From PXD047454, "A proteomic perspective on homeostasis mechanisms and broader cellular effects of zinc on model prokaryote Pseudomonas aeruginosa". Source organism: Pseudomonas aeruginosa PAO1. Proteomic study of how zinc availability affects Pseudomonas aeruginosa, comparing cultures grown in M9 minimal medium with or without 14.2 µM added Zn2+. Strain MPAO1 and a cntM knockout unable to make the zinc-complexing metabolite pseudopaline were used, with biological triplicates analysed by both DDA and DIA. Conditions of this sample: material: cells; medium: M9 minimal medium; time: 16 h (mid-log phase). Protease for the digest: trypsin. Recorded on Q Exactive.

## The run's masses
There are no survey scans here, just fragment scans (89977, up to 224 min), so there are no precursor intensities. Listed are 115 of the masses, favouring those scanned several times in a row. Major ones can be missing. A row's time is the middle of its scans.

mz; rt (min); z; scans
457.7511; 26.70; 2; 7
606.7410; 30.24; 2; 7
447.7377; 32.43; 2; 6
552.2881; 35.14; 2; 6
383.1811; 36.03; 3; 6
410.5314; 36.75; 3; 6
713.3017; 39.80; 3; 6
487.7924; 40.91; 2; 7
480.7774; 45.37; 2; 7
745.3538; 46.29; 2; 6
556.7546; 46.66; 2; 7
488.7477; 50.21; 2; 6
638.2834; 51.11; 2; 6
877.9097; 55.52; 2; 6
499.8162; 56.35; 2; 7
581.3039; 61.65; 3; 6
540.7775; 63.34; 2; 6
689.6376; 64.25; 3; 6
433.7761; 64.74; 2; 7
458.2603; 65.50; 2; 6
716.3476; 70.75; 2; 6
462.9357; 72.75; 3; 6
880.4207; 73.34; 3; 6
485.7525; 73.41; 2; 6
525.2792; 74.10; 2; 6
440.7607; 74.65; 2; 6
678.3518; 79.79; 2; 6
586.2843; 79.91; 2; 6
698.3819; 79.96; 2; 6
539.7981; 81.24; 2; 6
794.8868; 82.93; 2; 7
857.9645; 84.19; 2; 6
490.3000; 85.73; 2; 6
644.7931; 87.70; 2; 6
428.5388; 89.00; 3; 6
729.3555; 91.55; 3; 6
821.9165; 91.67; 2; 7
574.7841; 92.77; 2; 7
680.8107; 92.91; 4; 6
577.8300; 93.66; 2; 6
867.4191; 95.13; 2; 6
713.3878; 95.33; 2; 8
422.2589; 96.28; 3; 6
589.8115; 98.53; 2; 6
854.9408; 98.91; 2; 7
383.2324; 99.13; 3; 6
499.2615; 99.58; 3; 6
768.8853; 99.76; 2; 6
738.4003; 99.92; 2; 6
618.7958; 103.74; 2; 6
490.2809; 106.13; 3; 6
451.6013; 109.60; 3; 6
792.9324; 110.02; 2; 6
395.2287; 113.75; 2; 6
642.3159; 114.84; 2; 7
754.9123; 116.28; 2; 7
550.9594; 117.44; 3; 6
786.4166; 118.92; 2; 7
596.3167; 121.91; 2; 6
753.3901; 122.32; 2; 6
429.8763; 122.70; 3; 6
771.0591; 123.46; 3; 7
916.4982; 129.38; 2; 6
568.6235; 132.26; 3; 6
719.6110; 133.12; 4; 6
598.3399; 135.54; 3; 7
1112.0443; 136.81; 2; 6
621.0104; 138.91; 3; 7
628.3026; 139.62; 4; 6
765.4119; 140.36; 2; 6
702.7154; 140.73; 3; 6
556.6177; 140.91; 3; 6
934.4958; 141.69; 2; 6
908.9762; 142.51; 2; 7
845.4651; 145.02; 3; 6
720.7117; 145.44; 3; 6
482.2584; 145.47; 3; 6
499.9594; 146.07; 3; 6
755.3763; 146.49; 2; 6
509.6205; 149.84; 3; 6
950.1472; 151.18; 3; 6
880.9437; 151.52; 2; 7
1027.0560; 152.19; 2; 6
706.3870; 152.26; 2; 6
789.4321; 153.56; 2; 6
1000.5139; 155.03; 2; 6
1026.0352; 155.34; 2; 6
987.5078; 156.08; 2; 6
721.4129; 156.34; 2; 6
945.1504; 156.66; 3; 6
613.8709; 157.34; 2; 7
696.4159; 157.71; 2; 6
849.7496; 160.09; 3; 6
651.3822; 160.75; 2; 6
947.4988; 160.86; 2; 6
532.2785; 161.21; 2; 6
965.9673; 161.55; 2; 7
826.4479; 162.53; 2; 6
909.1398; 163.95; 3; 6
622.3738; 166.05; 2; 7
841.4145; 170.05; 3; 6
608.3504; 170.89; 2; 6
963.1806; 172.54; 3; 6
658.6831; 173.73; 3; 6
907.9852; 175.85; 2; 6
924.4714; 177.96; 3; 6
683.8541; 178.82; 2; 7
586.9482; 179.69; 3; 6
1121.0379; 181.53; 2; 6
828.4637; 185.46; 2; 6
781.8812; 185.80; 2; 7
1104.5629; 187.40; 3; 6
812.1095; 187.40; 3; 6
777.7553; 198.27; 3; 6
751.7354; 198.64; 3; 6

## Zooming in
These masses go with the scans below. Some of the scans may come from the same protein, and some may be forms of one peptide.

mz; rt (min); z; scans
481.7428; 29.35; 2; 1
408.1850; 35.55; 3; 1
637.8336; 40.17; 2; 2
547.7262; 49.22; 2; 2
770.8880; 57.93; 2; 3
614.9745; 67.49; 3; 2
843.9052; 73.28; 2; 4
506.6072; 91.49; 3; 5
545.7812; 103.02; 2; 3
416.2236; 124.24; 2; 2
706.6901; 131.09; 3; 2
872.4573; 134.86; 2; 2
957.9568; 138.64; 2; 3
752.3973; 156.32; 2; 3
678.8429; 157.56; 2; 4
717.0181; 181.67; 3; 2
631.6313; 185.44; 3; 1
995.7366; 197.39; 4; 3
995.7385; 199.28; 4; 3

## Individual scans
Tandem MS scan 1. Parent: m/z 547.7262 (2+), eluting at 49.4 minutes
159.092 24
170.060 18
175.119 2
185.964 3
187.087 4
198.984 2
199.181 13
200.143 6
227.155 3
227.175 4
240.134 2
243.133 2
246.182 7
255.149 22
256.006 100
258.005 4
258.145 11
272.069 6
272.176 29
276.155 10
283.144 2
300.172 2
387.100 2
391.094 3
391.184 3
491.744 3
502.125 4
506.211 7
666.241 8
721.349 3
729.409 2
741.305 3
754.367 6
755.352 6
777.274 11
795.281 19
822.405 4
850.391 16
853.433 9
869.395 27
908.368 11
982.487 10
Marked peaks:
276.155 y2
391.184 y3
506.211 y4
666.241 y5
795.281 y6
908.368 y7
300.172 b2
258.145 y2-H2O
777.274 y6-H2O
272.176 a2
391.094 internal C[+57.0215]DD
159.092 Imm-W
Interpretation: WIEC[+57.0215]DDEK
Assignment confidence: near certain, 99%

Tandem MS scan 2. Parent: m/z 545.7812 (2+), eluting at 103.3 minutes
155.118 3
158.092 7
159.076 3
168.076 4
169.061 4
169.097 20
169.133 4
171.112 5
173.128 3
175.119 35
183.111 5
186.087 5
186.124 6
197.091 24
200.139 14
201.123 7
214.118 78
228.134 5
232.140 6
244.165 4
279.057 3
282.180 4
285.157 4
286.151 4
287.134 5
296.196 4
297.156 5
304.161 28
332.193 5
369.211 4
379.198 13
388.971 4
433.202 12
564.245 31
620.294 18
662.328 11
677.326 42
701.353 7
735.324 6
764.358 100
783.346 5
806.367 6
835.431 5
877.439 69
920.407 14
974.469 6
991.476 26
Marked peaks:
175.119 y1
304.161 y2
433.202 y3
564.245 y4
677.326 y5
764.358 y6
877.439 y7
991.476 y8
214.118 b2
158.092 y1-NH3
286.151 y2-H2O
287.134 y2-NH3
197.091 b2-NH3
186.124 a2
173.128 internal LS-CO
183.111 internal LS-H2O
200.139 internal NL-CO
201.123 internal LS
228.134 internal NL
Interpretation: VNLSLMEER
Assignment confidence: near certain, 99%

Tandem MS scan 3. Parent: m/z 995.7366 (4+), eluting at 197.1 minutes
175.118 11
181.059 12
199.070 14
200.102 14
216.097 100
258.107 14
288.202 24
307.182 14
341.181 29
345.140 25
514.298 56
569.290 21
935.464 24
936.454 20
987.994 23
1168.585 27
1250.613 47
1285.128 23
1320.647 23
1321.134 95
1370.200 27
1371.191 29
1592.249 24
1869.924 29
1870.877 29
Marked peaks:
175.118 y1
288.202 y2
514.298 y4
1250.613 y10
1869.924 y15
935.464 y15++
1285.128 y21++
1320.647 y22++
1370.200 y23++
216.097 b2
345.140 b3
199.070 b2-NH3
258.107 internal QE
341.181 internal PTAA
569.290 internal PTAALD
Interpretation: SQEPTAALDAEQVAAYLSQHPEFFVEHDELIPELR
Assignment confidence: very likely, 90%

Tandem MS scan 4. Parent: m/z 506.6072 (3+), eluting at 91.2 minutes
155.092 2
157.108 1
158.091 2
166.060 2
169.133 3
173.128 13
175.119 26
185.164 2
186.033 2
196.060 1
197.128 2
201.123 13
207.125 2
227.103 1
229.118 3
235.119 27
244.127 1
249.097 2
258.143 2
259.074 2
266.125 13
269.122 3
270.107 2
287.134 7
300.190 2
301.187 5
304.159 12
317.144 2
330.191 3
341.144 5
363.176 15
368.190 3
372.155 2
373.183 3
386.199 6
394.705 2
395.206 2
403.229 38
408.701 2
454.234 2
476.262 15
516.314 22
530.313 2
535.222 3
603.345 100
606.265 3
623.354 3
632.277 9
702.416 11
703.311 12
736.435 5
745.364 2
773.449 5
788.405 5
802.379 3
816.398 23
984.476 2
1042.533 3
Marked peaks:
175.119 y1
304.159 y2
403.229 y3
516.314 y4
603.345 y5
702.416 y6
773.449 y7
1042.533 y10
476.262 b4
745.364 b7
373.183 b7++
816.398 b8
408.701 b8++
157.108 y1-H2O
158.091 y1-NH3
287.134 y2-NH3
386.199 y3-NH3
330.191 b3-H2O
984.476 b10-H2O
788.405 a8
173.128 internal SL-CO
201.123 internal SL
207.125 internal PH-CO
229.118 internal VE
235.119 internal PH
258.143 internal AVS
266.125 internal HQ
270.107 internal PGD
300.190 internal VSL
341.144 internal PGDA
363.176 internal PHQ
632.277 internal PHQPGD
Interpretation: IPHQPGDAVSLVER
Assignment confidence: near certain, 99%

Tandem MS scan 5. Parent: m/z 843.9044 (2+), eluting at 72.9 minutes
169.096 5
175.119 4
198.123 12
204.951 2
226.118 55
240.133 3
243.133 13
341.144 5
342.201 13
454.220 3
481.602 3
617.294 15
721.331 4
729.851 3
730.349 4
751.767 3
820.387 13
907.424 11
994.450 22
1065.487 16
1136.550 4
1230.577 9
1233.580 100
Marked peaks:
175.119 y1
820.387 y8
907.424 y9
454.220 y9++
994.450 y10
1065.487 y11
1136.550 y12
1233.580 y13
617.294 y13++
729.851 y15++
721.331 y15-NH3++
169.096 internal PA
198.123 internal PQ-CO
226.118 internal PQ
240.133 internal PAA
341.144 internal DPQ
730.349 y15++ isotope
Interpretation: LDPQPAASSPAGSGFER
Assignment confidence: near certain, 99%

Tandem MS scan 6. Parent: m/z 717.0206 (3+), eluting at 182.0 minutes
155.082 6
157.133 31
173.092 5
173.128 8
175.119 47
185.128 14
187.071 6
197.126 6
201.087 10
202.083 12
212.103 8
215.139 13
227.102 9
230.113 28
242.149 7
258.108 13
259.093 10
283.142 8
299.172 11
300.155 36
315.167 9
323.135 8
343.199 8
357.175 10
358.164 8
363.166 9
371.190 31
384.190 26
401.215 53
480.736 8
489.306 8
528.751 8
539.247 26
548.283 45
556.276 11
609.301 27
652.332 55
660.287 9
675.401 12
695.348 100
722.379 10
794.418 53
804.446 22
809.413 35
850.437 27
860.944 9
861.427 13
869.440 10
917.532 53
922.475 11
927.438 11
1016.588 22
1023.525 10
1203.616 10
Marked peaks:
175.119 y1
401.215 y3
548.283 y4
695.348 y5
794.418 y6
922.475 y7
1023.525 y8
299.172 b3
556.276 b5
869.440 b8
384.190 y3-NH3
539.247 b5-NH3
652.332 b6-NH3
722.379 b7-H2O
155.082 internal AT-H2O
157.133 internal LA-CO
173.092 internal AT
185.128 internal LA
187.071 internal EG
201.087 internal AE
212.103 internal TQ-H2O
227.102 internal PE
230.113 internal TQ
242.149 internal LQ
258.108 internal QE
259.093 internal EE
371.190 internal LQE
Interpretation: QGLQELAEEGATQVFFPER
Assignment confidence: near certain, 99%

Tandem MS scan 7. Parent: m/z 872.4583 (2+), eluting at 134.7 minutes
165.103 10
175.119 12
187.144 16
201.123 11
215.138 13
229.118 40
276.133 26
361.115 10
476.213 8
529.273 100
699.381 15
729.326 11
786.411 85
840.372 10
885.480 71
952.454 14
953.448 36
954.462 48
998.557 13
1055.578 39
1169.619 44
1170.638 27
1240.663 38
Marked peaks:
175.119 y1
529.273 y5
699.381 y7
786.411 y8
885.480 y9
998.557 y10
1055.578 y11
1169.619 y12
1240.663 y13
229.118 b2
729.326 b7-NH3
201.123 a2
276.133 internal FQ
476.213 internal EFQA
Interpretation: VEFQANGLVSGLPGAER
Assignment confidence: near certain, 99%

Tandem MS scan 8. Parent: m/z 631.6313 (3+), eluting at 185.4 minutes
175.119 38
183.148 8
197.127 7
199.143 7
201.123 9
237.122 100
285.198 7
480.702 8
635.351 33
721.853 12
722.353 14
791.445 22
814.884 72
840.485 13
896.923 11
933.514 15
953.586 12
Marked peaks: nothing assigned
Interpretation: unknown

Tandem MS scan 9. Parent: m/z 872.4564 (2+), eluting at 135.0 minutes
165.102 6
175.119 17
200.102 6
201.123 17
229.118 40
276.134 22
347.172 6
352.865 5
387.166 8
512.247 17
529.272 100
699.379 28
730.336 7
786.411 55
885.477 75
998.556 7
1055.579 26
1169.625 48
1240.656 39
Same precursor as scan 7 and at about the same time. Recurring here: that scan's y5, y7, y8, y9, y10, y11, y12 and y13.
Marked peaks:
175.119 y1
529.272 y5
699.379 y7
786.411 y8
885.477 y9
998.556 y10
1055.579 y11
1169.625 y12
1240.656 y13
229.118 b2
512.247 y5-NH3
201.123 a2
200.102 internal QA
276.134 internal FQ
347.172 internal FQA
Interpretation: VEFQANGLVSGLPGAER
Assignment confidence: near certain, 99%

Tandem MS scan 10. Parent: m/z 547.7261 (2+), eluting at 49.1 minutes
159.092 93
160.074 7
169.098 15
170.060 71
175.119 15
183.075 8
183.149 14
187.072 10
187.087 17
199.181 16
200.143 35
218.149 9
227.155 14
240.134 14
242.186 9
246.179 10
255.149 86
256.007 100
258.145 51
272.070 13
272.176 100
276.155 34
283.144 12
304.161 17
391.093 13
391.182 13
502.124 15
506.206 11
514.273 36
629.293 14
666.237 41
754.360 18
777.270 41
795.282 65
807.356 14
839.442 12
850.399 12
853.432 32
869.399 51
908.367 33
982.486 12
Same precursor as scan 1 and at about the same time. Recurring here: scan 1's y2, y3, y4, y5, y6 and y7.
Marked peaks:
276.155 y2
391.182 y3
506.206 y4
666.237 y5
795.282 y6
908.367 y7
258.145 y2-H2O
777.270 y6-H2O
272.176 a2
391.093 internal C[+57.0215]DD
159.092 Imm-W
Interpretation: WIEC[+57.0215]DDEK
Assignment confidence: near certain, 99%

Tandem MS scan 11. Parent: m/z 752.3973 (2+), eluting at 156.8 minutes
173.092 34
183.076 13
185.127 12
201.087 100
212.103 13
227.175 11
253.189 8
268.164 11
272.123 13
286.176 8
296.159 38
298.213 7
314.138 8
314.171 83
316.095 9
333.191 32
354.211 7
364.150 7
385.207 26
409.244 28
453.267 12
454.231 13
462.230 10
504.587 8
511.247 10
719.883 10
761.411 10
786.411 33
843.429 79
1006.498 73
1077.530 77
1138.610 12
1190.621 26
Marked peaks:
333.191 y2
462.230 y3
786.411 y6
843.429 y7
1006.498 y8
1077.530 y9
1190.621 y10
201.087 b2
314.171 b3
183.076 b2-H2O
296.159 b3-H2O
409.244 b4-H2O
173.092 a2
286.176 a3
185.127 internal AL
212.103 internal PN
227.175 internal LL
298.213 internal ALL
454.231 internal PNLE
Interpretation: EALLAYGPNLEWK
Assignment confidence: near certain, 99%

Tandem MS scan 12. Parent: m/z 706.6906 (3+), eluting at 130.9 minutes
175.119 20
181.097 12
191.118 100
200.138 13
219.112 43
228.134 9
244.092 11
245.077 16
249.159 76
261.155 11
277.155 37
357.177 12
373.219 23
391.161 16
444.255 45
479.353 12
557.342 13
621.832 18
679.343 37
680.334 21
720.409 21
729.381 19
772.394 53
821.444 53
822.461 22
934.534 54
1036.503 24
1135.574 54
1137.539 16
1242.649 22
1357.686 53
Marked peaks:
175.119 y1
373.219 y3
444.255 y4
557.342 y5
720.409 y6
821.444 y7
934.534 y8
1242.649 y12
621.832 y12++
1357.686 y13
679.343 y13++
772.394 y15++
219.112 b2
191.118 a2
200.138 internal NL-CO
228.134 internal NL
244.092 internal EN
249.159 internal YL-CO
277.155 internal YL
357.177 internal ENL
391.161 internal FEN
Interpretation: AFENLSVDGGGHLTYLAPTR
Assignment confidence: near certain, 99%

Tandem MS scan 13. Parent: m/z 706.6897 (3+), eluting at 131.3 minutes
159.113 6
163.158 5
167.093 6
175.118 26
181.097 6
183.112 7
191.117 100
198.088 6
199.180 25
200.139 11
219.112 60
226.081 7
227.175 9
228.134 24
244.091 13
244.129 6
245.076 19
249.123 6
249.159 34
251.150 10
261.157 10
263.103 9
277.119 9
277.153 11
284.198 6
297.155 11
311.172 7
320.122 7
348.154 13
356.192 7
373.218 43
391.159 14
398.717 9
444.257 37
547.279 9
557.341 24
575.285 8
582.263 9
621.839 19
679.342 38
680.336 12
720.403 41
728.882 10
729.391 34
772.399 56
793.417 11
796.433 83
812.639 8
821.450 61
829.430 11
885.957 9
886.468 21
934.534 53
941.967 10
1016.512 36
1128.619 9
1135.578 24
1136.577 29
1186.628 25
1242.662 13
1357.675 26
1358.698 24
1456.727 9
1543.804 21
Same precursor as scan 12 and at about the same time. Recurring here: scan 12's y6, y7, y8, y12, y12++, y13, y13++ and y15++.
Marked peaks:
175.118 y1
373.218 y3
444.257 y4
557.341 y5
720.403 y6
821.450 y7
934.534 y8
1128.619 y10
1242.662 y12
621.839 y12++
1357.675 y13
679.342 y13++
1456.727 y14
728.882 y14++
1543.804 y15
772.399 y15++
885.957 y17++
219.112 b2
348.154 b3
575.285 b5
356.192 y3-NH3
941.967 y18-NH3++
191.117 a2
200.139 internal NL-CO
226.081 internal EN-H2O
228.134 internal NL
244.091 internal EN
249.123 internal FE-CO
249.159 internal YL-CO
251.150 internal HL
277.119 internal FE
277.153 internal YL
391.159 internal FEN
Interpretation: AFENLSVDGGGHLTYLAPTR
Assignment confidence: near certain, 99%

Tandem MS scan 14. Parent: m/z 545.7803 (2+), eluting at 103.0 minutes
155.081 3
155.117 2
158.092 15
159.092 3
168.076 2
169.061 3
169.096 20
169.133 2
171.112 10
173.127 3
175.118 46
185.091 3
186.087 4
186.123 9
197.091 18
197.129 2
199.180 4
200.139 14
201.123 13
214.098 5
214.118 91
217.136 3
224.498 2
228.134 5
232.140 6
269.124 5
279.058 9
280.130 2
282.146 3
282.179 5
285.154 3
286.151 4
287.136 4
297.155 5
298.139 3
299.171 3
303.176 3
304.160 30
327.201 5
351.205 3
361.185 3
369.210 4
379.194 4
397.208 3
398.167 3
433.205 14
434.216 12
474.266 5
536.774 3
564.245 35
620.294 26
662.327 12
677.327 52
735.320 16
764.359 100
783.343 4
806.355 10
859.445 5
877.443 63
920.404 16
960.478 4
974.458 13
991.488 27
Same precursor as scan 2 and at about the same time. The peaks in common include scan 2's y1, y2, y3, y4, y5, y6, y7 and y8.
Marked peaks:
175.118 y1
304.160 y2
433.205 y3
564.245 y4
677.327 y5
764.359 y6
877.443 y7
991.488 y8
214.118 b2
327.201 b3
158.092 y1-NH3
286.151 y2-H2O
287.136 y2-NH3
974.458 y8-NH3
197.091 b2-NH3
397.208 b4-NH3
186.123 a2
536.774 parent-H2O++
173.127 internal LS-CO
200.139 internal NL-CO
201.123 internal LS
228.134 internal NL
Interpretation: VNLSLMEER
Assignment confidence: near certain, 99%

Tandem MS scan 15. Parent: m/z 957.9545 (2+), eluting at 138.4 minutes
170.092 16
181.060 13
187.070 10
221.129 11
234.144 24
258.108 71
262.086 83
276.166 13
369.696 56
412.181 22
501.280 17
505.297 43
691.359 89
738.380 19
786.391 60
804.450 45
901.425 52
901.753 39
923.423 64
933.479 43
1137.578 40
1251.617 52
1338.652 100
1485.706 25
Marked peaks:
234.144 y2
505.297 y5
691.359 y7
804.450 y8
933.479 y9
1137.578 y11
1251.617 y12
1338.652 y13
1485.706 y14
258.108 b3
412.181 b5-H2O
187.070 internal GE
Interpretation: AGEATFSNGFELGEGTLSK
Assignment confidence: near certain, 99%

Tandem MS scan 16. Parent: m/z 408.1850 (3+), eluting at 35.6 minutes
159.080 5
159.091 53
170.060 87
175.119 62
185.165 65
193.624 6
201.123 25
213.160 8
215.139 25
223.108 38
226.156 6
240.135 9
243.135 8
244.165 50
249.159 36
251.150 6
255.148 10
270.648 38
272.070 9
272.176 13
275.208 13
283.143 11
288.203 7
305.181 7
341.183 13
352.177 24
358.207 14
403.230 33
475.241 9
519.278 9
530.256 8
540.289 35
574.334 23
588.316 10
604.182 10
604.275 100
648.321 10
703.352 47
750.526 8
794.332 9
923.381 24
Compared with scan 1, this peptide measures about 128.10 Da heavier. Moved by the same mass: scan 1's y3 to 519.278 (y4 here), y5 to 794.332 (y6 here), y6 to 923.381 (y7 here).
Marked peaks:
275.208 y2
519.278 y4
794.332 y6
923.381 y7
193.624 y3-H2O++
272.176 a2
159.091 Imm-W
Interpretation: WIEC[+57.0215]DDEKK
Assignment confidence: very likely, 85%

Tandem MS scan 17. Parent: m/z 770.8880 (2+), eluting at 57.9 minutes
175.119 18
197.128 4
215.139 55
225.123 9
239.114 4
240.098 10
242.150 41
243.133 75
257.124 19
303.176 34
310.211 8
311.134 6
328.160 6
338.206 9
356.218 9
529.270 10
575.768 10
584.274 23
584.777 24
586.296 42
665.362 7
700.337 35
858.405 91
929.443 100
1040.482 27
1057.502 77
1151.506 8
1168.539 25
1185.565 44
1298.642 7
Marked peaks:
175.119 y1
303.176 y2
529.270 y4
586.296 y5
700.337 y6
858.405 y8
929.443 y9
1057.502 y10
1185.565 y11
1298.642 y12
243.133 b2
356.218 b3
1040.482 y10-NH3
1168.539 y11-NH3
584.274 y11-H2O++
584.777 y11-NH3++
225.123 b2-H2O
338.206 b3-H2O
665.362 b6-H2O
215.139 a2
242.150 internal IQ
257.124 internal QQ
328.160 internal QQA
Interpretation: ELIQQASANGPEQR
Assignment confidence: near certain, 99%

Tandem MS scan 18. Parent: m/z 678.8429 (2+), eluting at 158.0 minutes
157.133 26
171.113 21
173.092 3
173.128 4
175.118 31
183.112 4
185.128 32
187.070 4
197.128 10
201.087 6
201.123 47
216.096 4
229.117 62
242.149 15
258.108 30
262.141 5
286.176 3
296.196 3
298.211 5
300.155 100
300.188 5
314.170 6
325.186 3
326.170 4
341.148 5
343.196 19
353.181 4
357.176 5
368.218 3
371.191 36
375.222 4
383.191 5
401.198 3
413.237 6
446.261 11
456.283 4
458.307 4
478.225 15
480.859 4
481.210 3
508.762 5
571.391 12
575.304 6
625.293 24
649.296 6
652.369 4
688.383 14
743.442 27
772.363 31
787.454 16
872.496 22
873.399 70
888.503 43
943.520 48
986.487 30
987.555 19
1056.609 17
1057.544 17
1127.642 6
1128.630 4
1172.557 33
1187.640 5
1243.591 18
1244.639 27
Marked peaks:
175.118 y1
478.225 y4
625.293 y5
772.363 y6
873.399 y7
986.487 y8
1172.557 y10
1243.591 y11
185.128 b2
300.155 b3
371.191 b4
353.181 b4-H2O
157.133 a2
343.196 a4
187.070 internal AD
258.108 internal ADA
286.176 internal ALT
Interpretation: IADALTFFSSER
Assignment confidence: near certain, 99%
Another precursor seems to contribute: LGAEVTVLEALDK (2+, m/z 679.38): b2 171.113, b3 242.149, y2 262.141, y3 375.222, y4 446.261, y5 575.304, y6 688.383, y7 787.454, y8 888.503

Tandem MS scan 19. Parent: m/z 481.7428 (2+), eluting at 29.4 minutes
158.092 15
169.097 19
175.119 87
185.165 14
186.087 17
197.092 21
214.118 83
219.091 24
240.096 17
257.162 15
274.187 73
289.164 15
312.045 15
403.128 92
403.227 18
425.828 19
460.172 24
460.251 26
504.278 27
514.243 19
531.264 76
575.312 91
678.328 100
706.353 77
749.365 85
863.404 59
Marked peaks:
175.119 y1
289.164 y2
531.264 y4
678.328 y5
749.365 y6
863.404 y7
214.118 b2
158.092 y1-NH3
514.243 y4-NH3
197.092 b2-NH3
257.162 a3
186.087 internal NA
Interpretation: VNAFNQNR
Assignment confidence: near certain, 99%
Another precursor seems to contribute: EQMATEVR (2+, m/z 482.23): y2 274.187, y3 403.227, y4 504.278, y5 575.312, y6 706.353

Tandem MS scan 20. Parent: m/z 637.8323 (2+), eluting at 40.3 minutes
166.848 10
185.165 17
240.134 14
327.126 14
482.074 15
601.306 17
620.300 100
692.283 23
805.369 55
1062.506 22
Marked peaks:
692.283 y6
805.369 y7
1062.506 y9
185.165 a2
Interpretation: VIEKLDSDEAR
Assignment confidence: very likely, 90%

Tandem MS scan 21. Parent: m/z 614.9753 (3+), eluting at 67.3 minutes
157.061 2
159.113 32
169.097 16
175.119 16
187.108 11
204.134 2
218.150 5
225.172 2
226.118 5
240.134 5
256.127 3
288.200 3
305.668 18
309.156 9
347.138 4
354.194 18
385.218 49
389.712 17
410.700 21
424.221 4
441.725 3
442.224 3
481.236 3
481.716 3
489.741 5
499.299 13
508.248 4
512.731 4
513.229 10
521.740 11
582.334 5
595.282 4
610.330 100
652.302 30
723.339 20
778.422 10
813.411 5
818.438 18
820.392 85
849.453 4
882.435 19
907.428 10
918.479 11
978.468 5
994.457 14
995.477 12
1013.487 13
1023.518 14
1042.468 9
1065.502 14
Compared with scan 5, this peptide measures about 156.11 Da heavier. Shared peaks include that scan's y1, y8, y9, y10 and y11.
Marked peaks:
175.119 y1
226.118 y3++
508.248 y4
595.282 y5
652.302 y6
723.339 y7
820.392 y8
410.700 y8++
907.428 y9
994.457 y10
1065.502 y11
385.218 b3
610.330 b5
305.668 b5++
354.194 b6++
778.422 b7
389.712 b7++
849.453 b8
1023.518 b10
918.479 b9-H2O
582.334 a5
169.097 internal PA
240.134 internal PAA
256.127 internal SPA
Interpretation: RLDPQPAASSPAGSGFER
Assignment confidence: near certain, 99%

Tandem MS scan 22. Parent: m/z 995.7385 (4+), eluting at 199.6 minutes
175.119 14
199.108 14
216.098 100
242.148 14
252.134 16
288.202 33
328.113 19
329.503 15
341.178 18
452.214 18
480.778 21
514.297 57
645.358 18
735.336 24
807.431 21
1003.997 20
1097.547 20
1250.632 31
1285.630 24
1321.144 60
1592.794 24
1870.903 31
The same precursor as scan 3, but 2 min later. Shared peaks include that scan's b2, y1, y2, y4 and y10.
Marked peaks:
175.119 y1
288.202 y2
514.297 y4
1250.632 y10
1003.997 y16++
216.098 b2
328.113 b3-NH3
199.108 internal PT
242.148 internal VAA
341.178 internal PTAA
Interpretation: SQEPTAALDAEQVAAYLSQHPEFFVEHDELIPELR
Assignment confidence: toss-up, 60%

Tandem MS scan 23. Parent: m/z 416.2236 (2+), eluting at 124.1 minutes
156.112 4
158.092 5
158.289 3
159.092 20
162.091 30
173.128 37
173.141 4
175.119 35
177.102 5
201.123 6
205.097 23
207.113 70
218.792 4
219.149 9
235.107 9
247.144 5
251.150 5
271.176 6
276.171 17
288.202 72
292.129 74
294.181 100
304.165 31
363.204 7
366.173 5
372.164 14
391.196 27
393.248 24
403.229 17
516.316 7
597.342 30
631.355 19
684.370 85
Marked peaks:
294.181 y2
393.248 y3
597.342 y5
684.370 y6
235.107 b2
292.129 b3
276.171 y2-H2O
207.113 a2
177.102 internal GF-CO
205.097 internal GF
219.149 internal FV-CO
247.144 internal FV
304.165 internal GFV
391.196 internal SGFV
Interpretation: FSGFVFK
Assignment confidence: near certain, 99%

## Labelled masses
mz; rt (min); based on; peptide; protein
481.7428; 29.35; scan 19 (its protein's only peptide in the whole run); VNAFNQNR; pilT (rests on one peptide)
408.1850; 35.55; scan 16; WIEC[+57.0215]DDEKK; prfC
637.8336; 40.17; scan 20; VIEKLDSDEAR; prfC
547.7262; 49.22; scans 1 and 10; WIEC[+57.0215]DDEK; prfC
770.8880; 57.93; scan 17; ELIQQASANGPEQR; Lipoprotein (Q9HTL8)
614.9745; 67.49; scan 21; RLDPQPAASSPAGSGFER; Lipoprotein (Q9HTL8)
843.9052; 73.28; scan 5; LDPQPAASSPAGSGFER; Lipoprotein (Q9HTL8)
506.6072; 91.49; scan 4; IPHQPGDAVSLVER; DUF484 family protein (G3XD70)
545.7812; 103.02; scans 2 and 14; VNLSLMEER; prfC
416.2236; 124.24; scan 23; FSGFVFK; prfC
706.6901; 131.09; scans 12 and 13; AFENLSVDGGGHLTYLAPTR; prfC
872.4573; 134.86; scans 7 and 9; VEFQANGLVSGLPGAER; Lipoprotein (Q9HTL8)
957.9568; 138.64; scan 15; AGEATFSNGFELGEGTLSK; Lipoprotein (Q9HTL8)
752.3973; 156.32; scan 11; EALLAYGPNLEWK; Lipoprotein (Q9HTL8)
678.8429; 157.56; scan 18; IADALTFFSSER; prfC
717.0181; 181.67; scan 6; QGLQELAEEGATQVFFPER; prfC
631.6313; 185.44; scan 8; unassigned; -
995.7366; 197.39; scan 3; SQEPTAALDAEQVAAYLSQHPEFFVEHDELIPELR; DUF484 family protein (G3XD70)
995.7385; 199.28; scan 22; SQEPTAALDAEQVAAYLSQHPEFFVEHDELIPELR (uncertain); DUF484 family protein (G3XD70), if the peptide is right

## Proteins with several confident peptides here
- Scans 1, 2, 6, 10, 12, 13, 14, 16, 18, 20 and 23: 8 peptides of Peptide chain release factor 3 (prfC, Q9HXB0). These scans cover residues 204-214, 293-299, 339-350, 411-429, 470-478 and 486-514 of its 527 residues.
- Scans 3 and 4: 2 peptides of DUF484 family protein (PA5279, G3XD70). These scans cover residues 5-53 of its 233 residues. Scan 22 may belong here too.
- Scans 5, 7, 9, 11, 15, 17 and 21: 6 peptides of Lipoprotein (PA5340, Q9HTL8). These scans cover residues 44-56, 61-79, 104-117, 120-137 and 160-176 of its 243 residues.